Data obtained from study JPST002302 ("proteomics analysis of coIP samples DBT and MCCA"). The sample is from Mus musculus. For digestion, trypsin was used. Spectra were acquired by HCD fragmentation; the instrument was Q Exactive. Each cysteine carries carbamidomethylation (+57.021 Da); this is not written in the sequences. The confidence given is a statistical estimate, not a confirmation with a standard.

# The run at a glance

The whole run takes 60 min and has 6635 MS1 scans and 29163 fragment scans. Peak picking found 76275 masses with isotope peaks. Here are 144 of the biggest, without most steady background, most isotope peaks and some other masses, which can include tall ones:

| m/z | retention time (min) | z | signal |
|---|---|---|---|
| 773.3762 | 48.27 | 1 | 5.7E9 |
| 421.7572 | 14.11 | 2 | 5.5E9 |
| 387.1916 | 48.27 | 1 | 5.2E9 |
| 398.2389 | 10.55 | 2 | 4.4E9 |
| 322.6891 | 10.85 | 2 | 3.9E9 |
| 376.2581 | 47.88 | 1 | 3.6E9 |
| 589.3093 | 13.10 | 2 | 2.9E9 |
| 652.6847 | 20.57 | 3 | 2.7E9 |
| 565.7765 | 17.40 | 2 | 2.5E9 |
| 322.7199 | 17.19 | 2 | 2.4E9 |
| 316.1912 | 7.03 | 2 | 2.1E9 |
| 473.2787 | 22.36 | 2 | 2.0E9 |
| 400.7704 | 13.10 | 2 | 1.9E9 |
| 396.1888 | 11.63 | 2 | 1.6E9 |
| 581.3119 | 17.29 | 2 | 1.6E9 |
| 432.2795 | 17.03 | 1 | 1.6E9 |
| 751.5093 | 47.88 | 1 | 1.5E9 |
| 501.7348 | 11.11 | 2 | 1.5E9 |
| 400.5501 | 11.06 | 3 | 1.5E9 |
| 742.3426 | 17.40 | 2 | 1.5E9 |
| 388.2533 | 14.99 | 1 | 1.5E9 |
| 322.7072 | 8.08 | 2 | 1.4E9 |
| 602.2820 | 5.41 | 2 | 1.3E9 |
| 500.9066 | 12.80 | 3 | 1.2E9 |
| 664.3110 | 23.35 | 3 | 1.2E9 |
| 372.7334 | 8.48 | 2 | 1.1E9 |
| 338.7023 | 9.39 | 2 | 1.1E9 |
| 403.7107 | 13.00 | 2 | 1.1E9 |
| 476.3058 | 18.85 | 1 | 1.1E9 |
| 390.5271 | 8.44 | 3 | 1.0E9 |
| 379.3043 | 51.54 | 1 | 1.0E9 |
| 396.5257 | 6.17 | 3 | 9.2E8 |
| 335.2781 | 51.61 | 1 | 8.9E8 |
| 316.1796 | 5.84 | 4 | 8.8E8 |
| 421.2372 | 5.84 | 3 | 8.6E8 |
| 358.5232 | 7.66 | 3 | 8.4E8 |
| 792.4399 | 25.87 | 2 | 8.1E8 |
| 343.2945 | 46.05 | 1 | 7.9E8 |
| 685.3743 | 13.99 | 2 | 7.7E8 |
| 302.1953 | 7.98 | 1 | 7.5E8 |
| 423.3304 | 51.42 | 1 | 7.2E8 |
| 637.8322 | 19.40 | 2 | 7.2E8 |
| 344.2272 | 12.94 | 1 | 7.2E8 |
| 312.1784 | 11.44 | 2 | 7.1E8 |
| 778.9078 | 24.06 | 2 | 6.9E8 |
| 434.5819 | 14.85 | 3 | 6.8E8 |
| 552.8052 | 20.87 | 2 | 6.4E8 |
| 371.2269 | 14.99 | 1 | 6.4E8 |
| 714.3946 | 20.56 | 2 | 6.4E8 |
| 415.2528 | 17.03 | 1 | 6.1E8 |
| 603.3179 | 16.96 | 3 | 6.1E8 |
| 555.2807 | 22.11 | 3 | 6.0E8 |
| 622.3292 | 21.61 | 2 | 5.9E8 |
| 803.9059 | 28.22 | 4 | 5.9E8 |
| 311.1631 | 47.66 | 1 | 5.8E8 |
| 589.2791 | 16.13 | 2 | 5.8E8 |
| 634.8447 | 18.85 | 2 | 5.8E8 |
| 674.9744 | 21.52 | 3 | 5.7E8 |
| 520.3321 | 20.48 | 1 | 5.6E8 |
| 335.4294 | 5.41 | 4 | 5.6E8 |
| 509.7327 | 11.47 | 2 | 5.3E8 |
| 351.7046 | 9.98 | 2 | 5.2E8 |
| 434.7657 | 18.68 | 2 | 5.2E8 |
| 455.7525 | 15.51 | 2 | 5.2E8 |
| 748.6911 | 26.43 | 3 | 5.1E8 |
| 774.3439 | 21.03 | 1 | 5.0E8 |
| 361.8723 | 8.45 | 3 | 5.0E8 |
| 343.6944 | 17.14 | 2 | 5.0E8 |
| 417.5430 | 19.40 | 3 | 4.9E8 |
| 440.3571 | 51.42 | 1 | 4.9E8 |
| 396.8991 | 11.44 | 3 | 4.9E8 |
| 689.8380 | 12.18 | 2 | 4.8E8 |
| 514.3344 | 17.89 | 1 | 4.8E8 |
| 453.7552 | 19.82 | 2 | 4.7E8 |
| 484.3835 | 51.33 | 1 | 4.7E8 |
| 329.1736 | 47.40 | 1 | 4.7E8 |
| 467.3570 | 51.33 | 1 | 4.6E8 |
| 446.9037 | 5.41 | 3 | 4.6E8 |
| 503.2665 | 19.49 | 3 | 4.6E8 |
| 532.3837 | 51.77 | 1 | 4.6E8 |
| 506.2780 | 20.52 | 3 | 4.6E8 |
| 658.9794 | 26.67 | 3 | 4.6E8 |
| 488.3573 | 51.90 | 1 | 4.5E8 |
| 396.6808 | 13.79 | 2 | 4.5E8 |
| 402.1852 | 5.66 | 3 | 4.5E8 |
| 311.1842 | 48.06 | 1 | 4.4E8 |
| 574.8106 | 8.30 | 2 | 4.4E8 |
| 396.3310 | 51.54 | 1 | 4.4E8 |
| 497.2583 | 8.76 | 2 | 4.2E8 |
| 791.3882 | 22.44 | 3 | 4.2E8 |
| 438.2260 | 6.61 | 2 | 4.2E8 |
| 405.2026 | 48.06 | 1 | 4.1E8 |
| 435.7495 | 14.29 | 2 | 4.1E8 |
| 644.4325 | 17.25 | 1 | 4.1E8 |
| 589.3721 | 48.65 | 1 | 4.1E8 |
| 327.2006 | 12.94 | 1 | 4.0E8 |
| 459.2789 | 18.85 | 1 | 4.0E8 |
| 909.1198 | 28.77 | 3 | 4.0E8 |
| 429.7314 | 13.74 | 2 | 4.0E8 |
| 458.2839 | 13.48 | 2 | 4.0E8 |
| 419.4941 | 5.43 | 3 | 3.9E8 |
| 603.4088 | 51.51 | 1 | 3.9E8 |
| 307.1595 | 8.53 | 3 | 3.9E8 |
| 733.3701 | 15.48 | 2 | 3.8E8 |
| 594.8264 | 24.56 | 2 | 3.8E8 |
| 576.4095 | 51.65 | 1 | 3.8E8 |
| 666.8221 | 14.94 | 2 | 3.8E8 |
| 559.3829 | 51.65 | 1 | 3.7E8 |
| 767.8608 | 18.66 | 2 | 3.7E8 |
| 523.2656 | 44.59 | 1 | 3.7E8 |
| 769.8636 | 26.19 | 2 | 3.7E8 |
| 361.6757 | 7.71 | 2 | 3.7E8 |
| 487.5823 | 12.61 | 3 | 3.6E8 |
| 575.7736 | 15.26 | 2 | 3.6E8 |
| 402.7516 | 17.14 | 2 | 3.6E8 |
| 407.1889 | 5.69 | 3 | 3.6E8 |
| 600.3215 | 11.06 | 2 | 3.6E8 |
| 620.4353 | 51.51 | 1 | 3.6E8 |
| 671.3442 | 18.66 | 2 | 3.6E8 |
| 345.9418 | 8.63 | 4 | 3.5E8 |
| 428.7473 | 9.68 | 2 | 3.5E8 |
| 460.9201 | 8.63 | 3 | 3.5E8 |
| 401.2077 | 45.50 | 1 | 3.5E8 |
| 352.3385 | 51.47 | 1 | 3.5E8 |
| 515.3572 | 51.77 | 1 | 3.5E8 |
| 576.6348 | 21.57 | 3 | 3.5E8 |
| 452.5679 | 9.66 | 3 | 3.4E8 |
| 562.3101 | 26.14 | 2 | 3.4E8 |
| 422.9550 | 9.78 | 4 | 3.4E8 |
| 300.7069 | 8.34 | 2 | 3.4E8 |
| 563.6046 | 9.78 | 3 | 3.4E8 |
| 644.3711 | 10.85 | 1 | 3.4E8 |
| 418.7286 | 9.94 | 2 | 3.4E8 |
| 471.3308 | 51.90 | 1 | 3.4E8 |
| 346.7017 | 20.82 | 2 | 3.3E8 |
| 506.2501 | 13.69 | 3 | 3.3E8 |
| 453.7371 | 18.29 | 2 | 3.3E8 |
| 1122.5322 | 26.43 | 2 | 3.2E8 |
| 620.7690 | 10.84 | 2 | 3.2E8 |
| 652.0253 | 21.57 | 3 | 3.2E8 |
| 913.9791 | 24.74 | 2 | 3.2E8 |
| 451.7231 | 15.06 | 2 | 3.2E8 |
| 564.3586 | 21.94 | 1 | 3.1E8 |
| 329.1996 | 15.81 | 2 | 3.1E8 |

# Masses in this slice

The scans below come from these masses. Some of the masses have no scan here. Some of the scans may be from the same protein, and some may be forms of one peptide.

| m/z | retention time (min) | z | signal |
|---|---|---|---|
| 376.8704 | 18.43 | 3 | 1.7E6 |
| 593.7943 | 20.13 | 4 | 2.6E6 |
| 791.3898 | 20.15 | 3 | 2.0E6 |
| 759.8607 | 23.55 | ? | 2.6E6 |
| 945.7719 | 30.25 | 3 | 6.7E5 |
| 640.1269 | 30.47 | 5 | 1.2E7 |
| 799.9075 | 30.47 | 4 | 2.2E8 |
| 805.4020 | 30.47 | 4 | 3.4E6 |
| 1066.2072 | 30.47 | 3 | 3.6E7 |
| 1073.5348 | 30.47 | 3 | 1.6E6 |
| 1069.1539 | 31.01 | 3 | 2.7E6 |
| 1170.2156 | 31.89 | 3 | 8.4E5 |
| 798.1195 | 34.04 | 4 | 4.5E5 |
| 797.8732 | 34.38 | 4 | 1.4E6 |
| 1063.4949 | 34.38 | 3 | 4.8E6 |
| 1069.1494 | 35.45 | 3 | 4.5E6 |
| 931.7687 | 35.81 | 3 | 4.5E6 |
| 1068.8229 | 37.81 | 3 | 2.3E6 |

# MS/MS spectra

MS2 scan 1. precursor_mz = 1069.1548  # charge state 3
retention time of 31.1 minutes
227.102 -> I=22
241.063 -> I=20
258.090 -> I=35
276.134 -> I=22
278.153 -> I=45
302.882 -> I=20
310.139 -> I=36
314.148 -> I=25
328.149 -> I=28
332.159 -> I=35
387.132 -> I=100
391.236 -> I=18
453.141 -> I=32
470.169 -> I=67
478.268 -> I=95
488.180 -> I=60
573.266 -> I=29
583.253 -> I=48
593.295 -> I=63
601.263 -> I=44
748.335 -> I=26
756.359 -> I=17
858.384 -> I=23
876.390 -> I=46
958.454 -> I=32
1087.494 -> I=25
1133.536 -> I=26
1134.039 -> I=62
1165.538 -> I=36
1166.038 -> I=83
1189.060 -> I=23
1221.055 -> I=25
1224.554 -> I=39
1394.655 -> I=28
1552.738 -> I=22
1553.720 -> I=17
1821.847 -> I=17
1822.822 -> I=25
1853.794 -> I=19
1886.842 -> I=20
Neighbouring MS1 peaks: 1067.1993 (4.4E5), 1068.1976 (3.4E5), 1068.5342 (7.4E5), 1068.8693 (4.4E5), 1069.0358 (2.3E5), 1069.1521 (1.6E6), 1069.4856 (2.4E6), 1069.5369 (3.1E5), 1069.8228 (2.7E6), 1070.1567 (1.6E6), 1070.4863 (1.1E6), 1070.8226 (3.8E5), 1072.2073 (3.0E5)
What each peak is:
227.102	int. PE
258.090	b2
276.134	int. FQ
278.153	y2
310.139	int. PET-H2O
314.148	int. PSF-H2O
328.149	int. PET
332.159	int. PSF
387.132	b3
391.236	y3
470.169	b4-H2O
478.268	y4
488.180	b4
573.266	a5
583.253	b5-H2O
593.295	y5
601.263	b5
748.335	b6
756.359	y6
858.384	b7-H2O
876.390	b7
958.454	y8
1087.494	y9
1133.536	y21-CH4SO++
1134.039	y21-CH4SO++ isotope
1165.538	y21++
1166.038	y21++ isotope
1221.055	y22-NH3++
1224.554	y10
1394.655	y12
1552.738	y14
Proposed peptide: CPETLFQPSFIGM(ox)ESAGIHETTYN(deam)SIMK (0.95)

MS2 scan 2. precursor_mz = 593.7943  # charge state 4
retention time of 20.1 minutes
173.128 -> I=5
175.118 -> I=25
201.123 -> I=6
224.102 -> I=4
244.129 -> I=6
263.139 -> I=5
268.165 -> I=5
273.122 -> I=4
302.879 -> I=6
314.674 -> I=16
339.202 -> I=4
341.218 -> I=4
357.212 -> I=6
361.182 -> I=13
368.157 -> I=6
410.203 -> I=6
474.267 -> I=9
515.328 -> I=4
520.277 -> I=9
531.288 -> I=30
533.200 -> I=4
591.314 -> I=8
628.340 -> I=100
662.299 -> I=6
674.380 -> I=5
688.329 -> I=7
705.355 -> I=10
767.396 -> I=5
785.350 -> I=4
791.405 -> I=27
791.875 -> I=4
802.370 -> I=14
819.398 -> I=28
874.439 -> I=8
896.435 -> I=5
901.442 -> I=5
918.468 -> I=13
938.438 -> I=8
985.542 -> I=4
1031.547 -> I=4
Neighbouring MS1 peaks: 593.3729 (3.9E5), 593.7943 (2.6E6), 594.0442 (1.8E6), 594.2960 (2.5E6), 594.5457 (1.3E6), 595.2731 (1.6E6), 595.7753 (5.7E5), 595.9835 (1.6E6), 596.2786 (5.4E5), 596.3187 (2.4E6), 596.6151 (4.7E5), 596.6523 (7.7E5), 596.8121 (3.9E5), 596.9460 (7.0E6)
What each peak is:
173.128	int. LS-CO
175.118	y1
201.123	int. LS
244.129	b2
268.165	int. PGI
273.122	y2-NH3
314.674	y6++
339.202	b3-H2O
357.212	b3
361.182	y3
410.203	b7++
474.267	y4
520.277	b4
531.288	y5
591.314	b5
628.340	y6
662.299	y13-H2O++
688.329	b6-NH3
705.355	b6
791.405	y7
802.370	b7-NH3
819.398	b7
874.439	y8-CH4SO
901.442	b8-NH3
918.468	b8
938.438	y8
1031.547	b9
Proposed peptide: KDLYANNVLSGGTTM(ox)YPGIADR (0.99)

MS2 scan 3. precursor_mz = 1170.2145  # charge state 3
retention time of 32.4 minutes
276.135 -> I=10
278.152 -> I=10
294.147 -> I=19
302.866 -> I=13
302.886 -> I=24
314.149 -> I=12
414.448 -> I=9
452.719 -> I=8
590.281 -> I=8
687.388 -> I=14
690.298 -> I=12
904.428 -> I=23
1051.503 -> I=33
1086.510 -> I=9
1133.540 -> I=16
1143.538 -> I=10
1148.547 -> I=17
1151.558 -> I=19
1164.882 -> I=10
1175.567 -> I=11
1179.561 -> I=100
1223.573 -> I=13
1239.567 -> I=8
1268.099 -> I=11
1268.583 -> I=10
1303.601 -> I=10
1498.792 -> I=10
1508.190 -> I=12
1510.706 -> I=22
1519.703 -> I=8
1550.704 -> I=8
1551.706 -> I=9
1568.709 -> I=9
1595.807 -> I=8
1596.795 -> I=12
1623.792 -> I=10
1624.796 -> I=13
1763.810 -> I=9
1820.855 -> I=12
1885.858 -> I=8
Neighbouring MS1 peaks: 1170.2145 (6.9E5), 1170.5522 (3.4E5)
What each peak is:
276.135	y2-H2O
294.147	y2
452.719	b7++
590.281	b9++
690.298	b5
904.428	b7
1051.503	b8
1148.547	precursor-CH4SO+++
1151.558	a9
1175.567	y10-CH4SO
1179.561	b9
1239.567	y10
1268.099	b22++
1510.706	b12
1550.704	y14-NH3
1551.706	y14-NH3 isotope
1595.807	a13
1623.792	b13
1624.796	b13 isotope
1763.810	y16-CH4SO
Proposed peptide: FRCPETLFQPSFIGMESAGIHETTYNSIM(ox)K at M+1 (0.50); alternatively FRCPETLFQPSFIGMESAGIHETTYN(deam)SIM(ox)K (0.05)

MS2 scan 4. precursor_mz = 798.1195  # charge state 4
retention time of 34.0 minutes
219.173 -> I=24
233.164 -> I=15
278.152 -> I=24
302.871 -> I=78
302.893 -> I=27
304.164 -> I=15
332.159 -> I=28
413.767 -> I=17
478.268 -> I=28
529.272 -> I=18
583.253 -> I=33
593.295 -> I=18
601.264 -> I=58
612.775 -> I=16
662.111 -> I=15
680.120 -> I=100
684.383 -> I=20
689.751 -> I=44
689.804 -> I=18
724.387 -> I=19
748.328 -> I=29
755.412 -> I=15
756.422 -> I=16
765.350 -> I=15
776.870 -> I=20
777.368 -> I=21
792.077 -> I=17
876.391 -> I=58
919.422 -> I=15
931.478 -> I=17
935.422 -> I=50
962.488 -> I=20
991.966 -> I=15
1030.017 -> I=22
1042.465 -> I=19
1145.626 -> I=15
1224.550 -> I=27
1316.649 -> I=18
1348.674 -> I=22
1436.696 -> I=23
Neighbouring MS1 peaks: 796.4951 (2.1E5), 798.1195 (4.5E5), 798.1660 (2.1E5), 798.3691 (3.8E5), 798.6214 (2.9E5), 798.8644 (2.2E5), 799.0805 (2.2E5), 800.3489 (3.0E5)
Relative to scan 1, the neutral mass is about 15.99 Da lighter. Recurring here: scan 1's b5, b6, b7, y2, y4, y5 and y10.
What each peak is:
278.152	y2
332.159	int. PSF
478.268	y4
583.253	b5-H2O
593.295	y5
601.264	b5
612.775	y10++
748.328	b6
776.870	y14++
777.368	y14++ isotope
876.391	b7
935.422	y17++
991.966	y18++
1042.465	b9-H2O
1224.550	y10
Proposed peptide: CPETLFQPSFIGMESAGIHETTYN(deam)SIMK (0.90)

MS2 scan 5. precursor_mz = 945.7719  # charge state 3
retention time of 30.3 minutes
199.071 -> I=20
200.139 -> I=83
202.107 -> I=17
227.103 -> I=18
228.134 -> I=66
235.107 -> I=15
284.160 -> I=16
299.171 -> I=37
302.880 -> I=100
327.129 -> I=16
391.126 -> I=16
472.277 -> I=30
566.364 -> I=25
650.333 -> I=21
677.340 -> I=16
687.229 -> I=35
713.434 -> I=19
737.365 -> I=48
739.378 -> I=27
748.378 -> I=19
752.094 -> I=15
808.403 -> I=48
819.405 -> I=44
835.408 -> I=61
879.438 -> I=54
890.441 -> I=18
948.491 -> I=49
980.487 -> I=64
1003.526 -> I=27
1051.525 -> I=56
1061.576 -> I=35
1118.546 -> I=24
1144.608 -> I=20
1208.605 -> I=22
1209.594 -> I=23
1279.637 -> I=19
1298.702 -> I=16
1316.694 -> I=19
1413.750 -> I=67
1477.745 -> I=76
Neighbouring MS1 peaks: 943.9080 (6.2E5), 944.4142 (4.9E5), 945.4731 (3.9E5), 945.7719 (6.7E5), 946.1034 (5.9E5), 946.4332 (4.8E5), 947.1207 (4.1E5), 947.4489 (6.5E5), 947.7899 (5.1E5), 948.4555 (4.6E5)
What each peak is: no assignments
Proposed peptide: no reliable match

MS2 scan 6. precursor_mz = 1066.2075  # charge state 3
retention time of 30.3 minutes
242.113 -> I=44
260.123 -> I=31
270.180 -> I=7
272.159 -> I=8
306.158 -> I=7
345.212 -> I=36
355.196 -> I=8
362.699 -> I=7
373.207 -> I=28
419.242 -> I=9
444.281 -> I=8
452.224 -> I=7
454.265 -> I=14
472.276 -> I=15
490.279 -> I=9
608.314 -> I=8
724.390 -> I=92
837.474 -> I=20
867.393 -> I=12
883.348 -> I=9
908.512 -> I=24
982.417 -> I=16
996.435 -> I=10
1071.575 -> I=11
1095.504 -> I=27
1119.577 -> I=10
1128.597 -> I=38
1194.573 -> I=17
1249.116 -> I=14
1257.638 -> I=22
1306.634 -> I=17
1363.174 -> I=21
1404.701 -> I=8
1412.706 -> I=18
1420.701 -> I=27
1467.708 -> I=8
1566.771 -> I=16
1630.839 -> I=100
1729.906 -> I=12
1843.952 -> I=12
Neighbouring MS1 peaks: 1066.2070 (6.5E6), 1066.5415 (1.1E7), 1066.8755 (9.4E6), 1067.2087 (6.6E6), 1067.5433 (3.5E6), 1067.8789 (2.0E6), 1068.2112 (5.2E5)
What each peak is:
242.113	b3-H2O
260.123	b3
270.180	int. GIV
272.159	int. TGI
306.158	y2
345.212	a4
355.196	b4-H2O
362.699	y6++
373.207	b4
419.242	y3
444.281	a5
452.224	int. VTHN
454.265	b5-H2O
472.276	b5
490.279	y4
724.390	y6
837.474	y7
908.512	y8
1071.575	y9
1119.577	y20++
1128.597	y10
1249.116	y23++
1257.638	y11
1306.634	y24++
1363.174	y25++
1412.706	y26++
1420.701	y12
1467.708	b15
1566.771	b16
1630.839	y14
1729.906	y15
1843.952	y16
Proposed peptide: TTGIVLDSGDGVTHNVPIYEGYALPHAIMR (0.99)

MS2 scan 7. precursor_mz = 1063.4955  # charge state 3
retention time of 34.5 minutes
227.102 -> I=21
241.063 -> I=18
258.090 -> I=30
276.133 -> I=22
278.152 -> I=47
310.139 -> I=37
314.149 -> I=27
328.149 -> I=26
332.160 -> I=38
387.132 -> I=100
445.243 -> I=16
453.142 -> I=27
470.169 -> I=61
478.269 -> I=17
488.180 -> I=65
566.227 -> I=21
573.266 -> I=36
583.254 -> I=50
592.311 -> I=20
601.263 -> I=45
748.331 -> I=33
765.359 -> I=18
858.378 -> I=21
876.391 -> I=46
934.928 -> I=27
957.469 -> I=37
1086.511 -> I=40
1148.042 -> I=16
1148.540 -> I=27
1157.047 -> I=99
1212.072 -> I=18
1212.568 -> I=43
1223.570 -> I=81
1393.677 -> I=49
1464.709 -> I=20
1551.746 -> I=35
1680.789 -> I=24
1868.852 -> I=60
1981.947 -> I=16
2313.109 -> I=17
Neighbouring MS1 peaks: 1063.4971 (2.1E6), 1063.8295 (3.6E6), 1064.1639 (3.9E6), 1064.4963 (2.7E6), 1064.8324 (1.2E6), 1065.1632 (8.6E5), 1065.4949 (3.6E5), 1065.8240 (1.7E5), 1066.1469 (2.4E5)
Against scan 4, this peptide measures about 0.98 Da lighter. The peaks in common include that scan's b5, b6, b7, y2 and y4. Moved by the same mass, divided by the ion's charge: scan 4's y5 to 592.311, y10 to 1223.570, y17++ to 934.928.
What each peak is:
227.102	int. PE
258.090	b2
276.133	int. FQ
278.152	y2
310.139	int. PET-H2O
314.149	int. PSF-H2O
328.149	int. PET
332.160	int. PSF
387.132	b3
445.243	int. PSFI
470.169	b4-H2O
478.269	y4
488.180	b4
573.266	a5
583.254	b5-H2O
592.311	y5
601.263	b5
748.331	b6
858.378	b7-H2O
876.391	b7
934.928	y17++
957.469	y8
1086.511	y9
1148.042	y21-H2O++
1148.540	y21-NH3++
1157.047	y21++
1212.072	y22-H2O++
1212.568	y22-NH3++
1223.570	y10
1393.677	y12
1464.709	y13
1551.746	y14
1680.789	y15
1868.852	y17
1981.947	y18
Proposed peptide: CPETLFQPSFIGMESAGIHETTYNSIMK (0.99)

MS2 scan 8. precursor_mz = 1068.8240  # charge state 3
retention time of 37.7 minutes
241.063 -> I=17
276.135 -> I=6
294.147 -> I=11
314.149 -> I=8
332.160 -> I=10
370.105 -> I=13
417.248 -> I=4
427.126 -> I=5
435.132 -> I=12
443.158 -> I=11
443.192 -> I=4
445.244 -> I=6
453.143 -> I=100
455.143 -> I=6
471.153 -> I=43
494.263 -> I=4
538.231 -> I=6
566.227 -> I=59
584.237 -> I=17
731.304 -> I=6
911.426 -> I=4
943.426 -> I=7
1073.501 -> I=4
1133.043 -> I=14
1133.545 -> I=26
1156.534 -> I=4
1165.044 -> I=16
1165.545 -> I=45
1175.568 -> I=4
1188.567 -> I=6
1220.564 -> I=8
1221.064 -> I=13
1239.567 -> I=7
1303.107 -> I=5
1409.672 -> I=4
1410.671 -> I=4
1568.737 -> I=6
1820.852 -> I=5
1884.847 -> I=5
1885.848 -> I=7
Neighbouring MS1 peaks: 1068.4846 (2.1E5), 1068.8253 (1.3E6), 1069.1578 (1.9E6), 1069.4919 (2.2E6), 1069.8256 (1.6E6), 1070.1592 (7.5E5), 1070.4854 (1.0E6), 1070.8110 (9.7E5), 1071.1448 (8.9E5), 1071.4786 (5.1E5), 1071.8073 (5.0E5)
Against scan 7, the neutral mass is about 15.99 Da heavier. Moved by the same mass, divided by the ion's charge: that scan's y4 to 494.263, y10 to 1239.567, y12 to 1409.672, y17 to 1884.847, y21++ to 1165.044.
What each peak is:
294.147	y2
494.263	y4
1133.043	y21-CH4SO++
1133.545	y21-CH4SO++ isotope
1156.534	y21-NH3++
1165.044	y21++
1175.568	y10-CH4SO
1220.564	y22-NH3++
1221.064	y22-NH3++ isotope
1239.567	y10
1409.672	y12
1410.671	y12 isotope
1820.852	y17-CH4SO
1884.847	y17
1885.848	y17 isotope
Proposed peptide: CPETLFQPSFIGMESAGIHETTYNSIM(ox)K (0.60)

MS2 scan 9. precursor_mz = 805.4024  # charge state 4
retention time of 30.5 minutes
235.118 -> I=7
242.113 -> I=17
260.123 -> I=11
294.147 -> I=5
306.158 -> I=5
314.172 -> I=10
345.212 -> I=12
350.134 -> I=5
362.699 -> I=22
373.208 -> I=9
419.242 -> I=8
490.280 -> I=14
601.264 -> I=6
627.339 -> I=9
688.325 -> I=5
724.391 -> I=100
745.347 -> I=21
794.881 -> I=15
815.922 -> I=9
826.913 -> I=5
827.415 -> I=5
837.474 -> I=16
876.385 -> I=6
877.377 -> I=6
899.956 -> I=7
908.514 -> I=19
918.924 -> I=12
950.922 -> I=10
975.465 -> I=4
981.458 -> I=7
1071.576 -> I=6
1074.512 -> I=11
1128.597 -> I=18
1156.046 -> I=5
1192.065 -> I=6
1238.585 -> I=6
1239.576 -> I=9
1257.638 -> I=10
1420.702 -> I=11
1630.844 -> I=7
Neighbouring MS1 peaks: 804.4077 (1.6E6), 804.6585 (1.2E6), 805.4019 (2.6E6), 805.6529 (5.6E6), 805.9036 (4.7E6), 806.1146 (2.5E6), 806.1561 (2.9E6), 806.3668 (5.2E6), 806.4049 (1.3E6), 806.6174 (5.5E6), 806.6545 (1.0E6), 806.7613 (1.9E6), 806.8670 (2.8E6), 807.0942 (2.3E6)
Relative to scan 6, the neutral mass is about 21.98 Da heavier. The peaks in common include that scan's y6++, y7, y8, y9, y10, y11, y12 and y14.
What each peak is:
235.118	int. PH
242.113	b3-H2O
260.123	b3
306.158	y2
314.172	y5++
345.212	a4
350.134	int. YEG
362.699	y6++
373.208	b4
419.242	y3
490.280	y4
627.339	y5
688.325	b14++
724.391	y6
745.347	b15++
794.881	b16++
815.922	y14++
837.474	y7
899.956	b18++
908.514	y8
1071.576	y9
1074.512	b21++
1128.597	y10
1156.046	b22++
1238.585	b13
1257.638	y11
1420.702	y12
1630.844	y14
Proposed peptide: TTGIVLDSGDGVTHNVPIYEGYALPHAIMR plus a sodium ion in place of a proton (+21.982 Da), site not determined (0.90)

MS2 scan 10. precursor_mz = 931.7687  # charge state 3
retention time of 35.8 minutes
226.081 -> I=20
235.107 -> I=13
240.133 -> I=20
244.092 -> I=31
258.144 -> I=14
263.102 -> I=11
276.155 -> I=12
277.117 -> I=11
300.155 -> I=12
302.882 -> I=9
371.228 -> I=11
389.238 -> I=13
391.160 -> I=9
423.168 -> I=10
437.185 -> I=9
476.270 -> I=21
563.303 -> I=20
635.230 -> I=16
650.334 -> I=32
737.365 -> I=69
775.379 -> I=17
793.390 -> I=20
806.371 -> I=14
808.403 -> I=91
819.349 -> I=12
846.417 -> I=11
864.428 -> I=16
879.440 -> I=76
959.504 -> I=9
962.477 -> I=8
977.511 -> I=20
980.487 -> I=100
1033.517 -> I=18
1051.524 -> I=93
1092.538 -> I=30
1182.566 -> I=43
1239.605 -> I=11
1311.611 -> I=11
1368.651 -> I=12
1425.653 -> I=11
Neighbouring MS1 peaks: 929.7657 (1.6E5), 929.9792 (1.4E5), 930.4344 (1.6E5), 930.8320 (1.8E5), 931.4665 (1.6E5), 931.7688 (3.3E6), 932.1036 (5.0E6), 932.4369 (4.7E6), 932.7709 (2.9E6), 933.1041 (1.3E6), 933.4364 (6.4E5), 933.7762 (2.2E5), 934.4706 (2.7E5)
What each peak is:
226.081	int. EN-H2O
235.107	int. DF-CO
240.133	b2-H2O
244.092	int. EN
258.144	b2
263.102	int. DF
276.155	y2
277.117	int. FE
300.155	int. ALD
371.228	b3
389.238	y3
391.160	int. FEN
423.168	int. CYV
437.185	int. LCY
476.270	y4
563.303	y5
650.334	y6
737.365	y7
775.379	b6-H2O
793.390	b6
806.371	b13++
808.403	y8
846.417	b7-H2O
864.428	b7
879.440	y9
959.504	b8-H2O
962.477	y10-H2O
977.511	b8
980.487	y10
1033.517	y11-H2O
1051.524	y11
1092.538	b9
1182.566	y12
1239.605	b10
1311.611	y13
1368.651	b11
1425.653	y14
Proposed peptide: EKLCYVALDFENEMATAASSSSLEK (0.99)

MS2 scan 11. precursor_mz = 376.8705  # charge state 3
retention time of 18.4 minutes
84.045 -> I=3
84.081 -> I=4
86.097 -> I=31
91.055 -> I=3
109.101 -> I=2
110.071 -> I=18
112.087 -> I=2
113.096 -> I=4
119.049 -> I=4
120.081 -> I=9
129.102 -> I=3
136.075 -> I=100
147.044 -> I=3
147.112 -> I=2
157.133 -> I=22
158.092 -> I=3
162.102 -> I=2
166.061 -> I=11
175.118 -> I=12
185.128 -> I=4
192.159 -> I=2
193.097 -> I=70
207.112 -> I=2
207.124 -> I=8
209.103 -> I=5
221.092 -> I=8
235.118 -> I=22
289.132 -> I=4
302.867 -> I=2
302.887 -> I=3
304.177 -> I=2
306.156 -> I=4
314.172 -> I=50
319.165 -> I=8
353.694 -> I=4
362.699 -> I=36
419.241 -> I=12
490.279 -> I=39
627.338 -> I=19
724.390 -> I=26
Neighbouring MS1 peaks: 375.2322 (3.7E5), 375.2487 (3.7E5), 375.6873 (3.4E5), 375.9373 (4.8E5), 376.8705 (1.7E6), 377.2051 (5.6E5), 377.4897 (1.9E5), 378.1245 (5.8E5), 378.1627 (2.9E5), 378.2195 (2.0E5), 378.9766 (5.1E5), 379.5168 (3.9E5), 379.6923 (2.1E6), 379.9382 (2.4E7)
Against scan 6, the neutral mass is about 2068.01 Da lighter. Shared peaks include scan 6's y2, y3, y4, y6 and y6++.
What each peak is:
86.097	Imm-L/I
110.071	Imm-H
112.087	Imm-R-NH3
136.075	Imm-Y
157.133	int. AL-CO
158.092	y1-NH3
175.118	y1
185.128	int. AL
193.097	a2
207.124	int. PH-CO
209.103	int. HA
221.092	b2
235.118	int. PH
289.132	y2-NH3
306.156	y2
314.172	y5++
362.699	y6++
419.241	y3
490.279	y4
627.338	y5
724.390	y6
Proposed peptide: GYALPHAIMR (0.99)

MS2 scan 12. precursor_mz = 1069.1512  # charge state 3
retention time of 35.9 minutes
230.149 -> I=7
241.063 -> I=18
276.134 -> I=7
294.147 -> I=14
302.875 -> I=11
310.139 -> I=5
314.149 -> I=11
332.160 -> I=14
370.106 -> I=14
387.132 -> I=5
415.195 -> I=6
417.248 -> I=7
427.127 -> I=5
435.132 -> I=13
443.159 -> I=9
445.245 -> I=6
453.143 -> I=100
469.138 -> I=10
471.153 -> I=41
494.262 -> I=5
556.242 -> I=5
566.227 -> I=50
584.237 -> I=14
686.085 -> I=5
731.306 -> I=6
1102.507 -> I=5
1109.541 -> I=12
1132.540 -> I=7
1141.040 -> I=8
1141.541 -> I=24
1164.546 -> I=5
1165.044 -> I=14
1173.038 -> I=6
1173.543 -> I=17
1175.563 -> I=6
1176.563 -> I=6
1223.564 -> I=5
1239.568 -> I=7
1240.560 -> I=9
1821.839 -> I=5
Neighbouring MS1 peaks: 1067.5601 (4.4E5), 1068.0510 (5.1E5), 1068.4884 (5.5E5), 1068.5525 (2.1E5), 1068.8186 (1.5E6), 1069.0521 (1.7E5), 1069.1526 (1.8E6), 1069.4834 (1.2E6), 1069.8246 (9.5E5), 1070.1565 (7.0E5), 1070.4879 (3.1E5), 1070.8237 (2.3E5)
What each peak is:
230.149	y2-CH4SO
294.147	y2
387.132	b3
494.262	y4
1102.507	y9
1165.044	y21++
1175.563	y10-CH4SO
1176.563	y10-CH4SO isotope
1239.568	y10
Proposed peptide: CPETLFQ(deam)PSFIGMESAGIHETTYNSIM(ox)K (0.20); alternatively CPETLFQPSFIGMESAGIHETTYNSIM(ox)K at M+1 (0.10)

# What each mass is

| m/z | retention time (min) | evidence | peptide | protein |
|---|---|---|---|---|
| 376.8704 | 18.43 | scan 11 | GYALPHAIMR | Actc1 (or a close relative) |
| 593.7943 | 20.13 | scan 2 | KDLYANNVLSGGTTM(ox)YPGIADR | Actc1 (or a close relative) |
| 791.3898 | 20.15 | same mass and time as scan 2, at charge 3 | KDLYANNVLSGGTTM(ox)YPGIADR | Actc1 (or a close relative) |
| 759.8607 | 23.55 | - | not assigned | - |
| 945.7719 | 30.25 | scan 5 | not assigned | - |
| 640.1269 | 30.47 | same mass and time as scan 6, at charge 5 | TTGIVLDSGDGVTHNVPIYEGYALPHAIMR | Actc1 (or a close relative) |
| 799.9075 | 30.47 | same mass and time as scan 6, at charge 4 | TTGIVLDSGDGVTHNVPIYEGYALPHAIMR | Actc1 (or a close relative) |
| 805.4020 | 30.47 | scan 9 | TTGIVLDSGDGVTHNVPIYEGYALPHAIMR plus a sodium ion in place of a proton (+21.982 Da), site not determined | Actc1 (or a close relative) |
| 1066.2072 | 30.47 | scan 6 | TTGIVLDSGDGVTHNVPIYEGYALPHAIMR | Actc1 (or a close relative) |
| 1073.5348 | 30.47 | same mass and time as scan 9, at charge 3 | TTGIVLDSGDGVTHNVPIYEGYALPHAIMR, carrying a sodium ion in place of a proton (+21.982 Da) at an undetermined site | Actc1 (or a close relative) |
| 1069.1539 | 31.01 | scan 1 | CPETLFQPSFIGM(ox)ESAGIHETTYN(deam)SIMK | Actc1 (or a close relative) |
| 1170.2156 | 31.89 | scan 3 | FRCPETLFQPSFIGMESAGIHETTYNSIM(ox)K at M+1 (only a guess) | Actc1 (or a close relative), if the peptide is right |
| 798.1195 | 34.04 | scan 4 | CPETLFQPSFIGMESAGIHETTYN(deam)SIMK | Actc1 (or a close relative) |
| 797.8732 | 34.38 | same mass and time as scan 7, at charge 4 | CPETLFQPSFIGMESAGIHETTYNSIMK | Actc1 (or a close relative) |
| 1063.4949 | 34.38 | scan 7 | CPETLFQPSFIGMESAGIHETTYNSIMK | Actc1 (or a close relative) |
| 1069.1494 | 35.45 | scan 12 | CPETLFQ(deam)PSFIGMESAGIHETTYNSIM(ox)K (only a guess) | Actc1 (or a close relative), if the peptide is right |
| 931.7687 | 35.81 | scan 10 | EKLCYVALDFENEMATAASSSSLEK | Actc1 (or a close relative) |
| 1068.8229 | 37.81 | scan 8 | CPETLFQPSFIGMESAGIHETTYNSIM(ox)K (uncertain) | Actc1 (or a close relative), if the peptide is right |

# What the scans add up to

- Scans 1, 2, 4, 6, 7, 9, 10 and 11: 5 peptides of Actin, alpha cardiac muscle 1 (Actc1, P68033). These scans cover residues 150-179, 216-240, 259-286 and 293-314 of its 377 residues. Each could also come from a close relative. Scans 3, 8 and 12 may belong here too.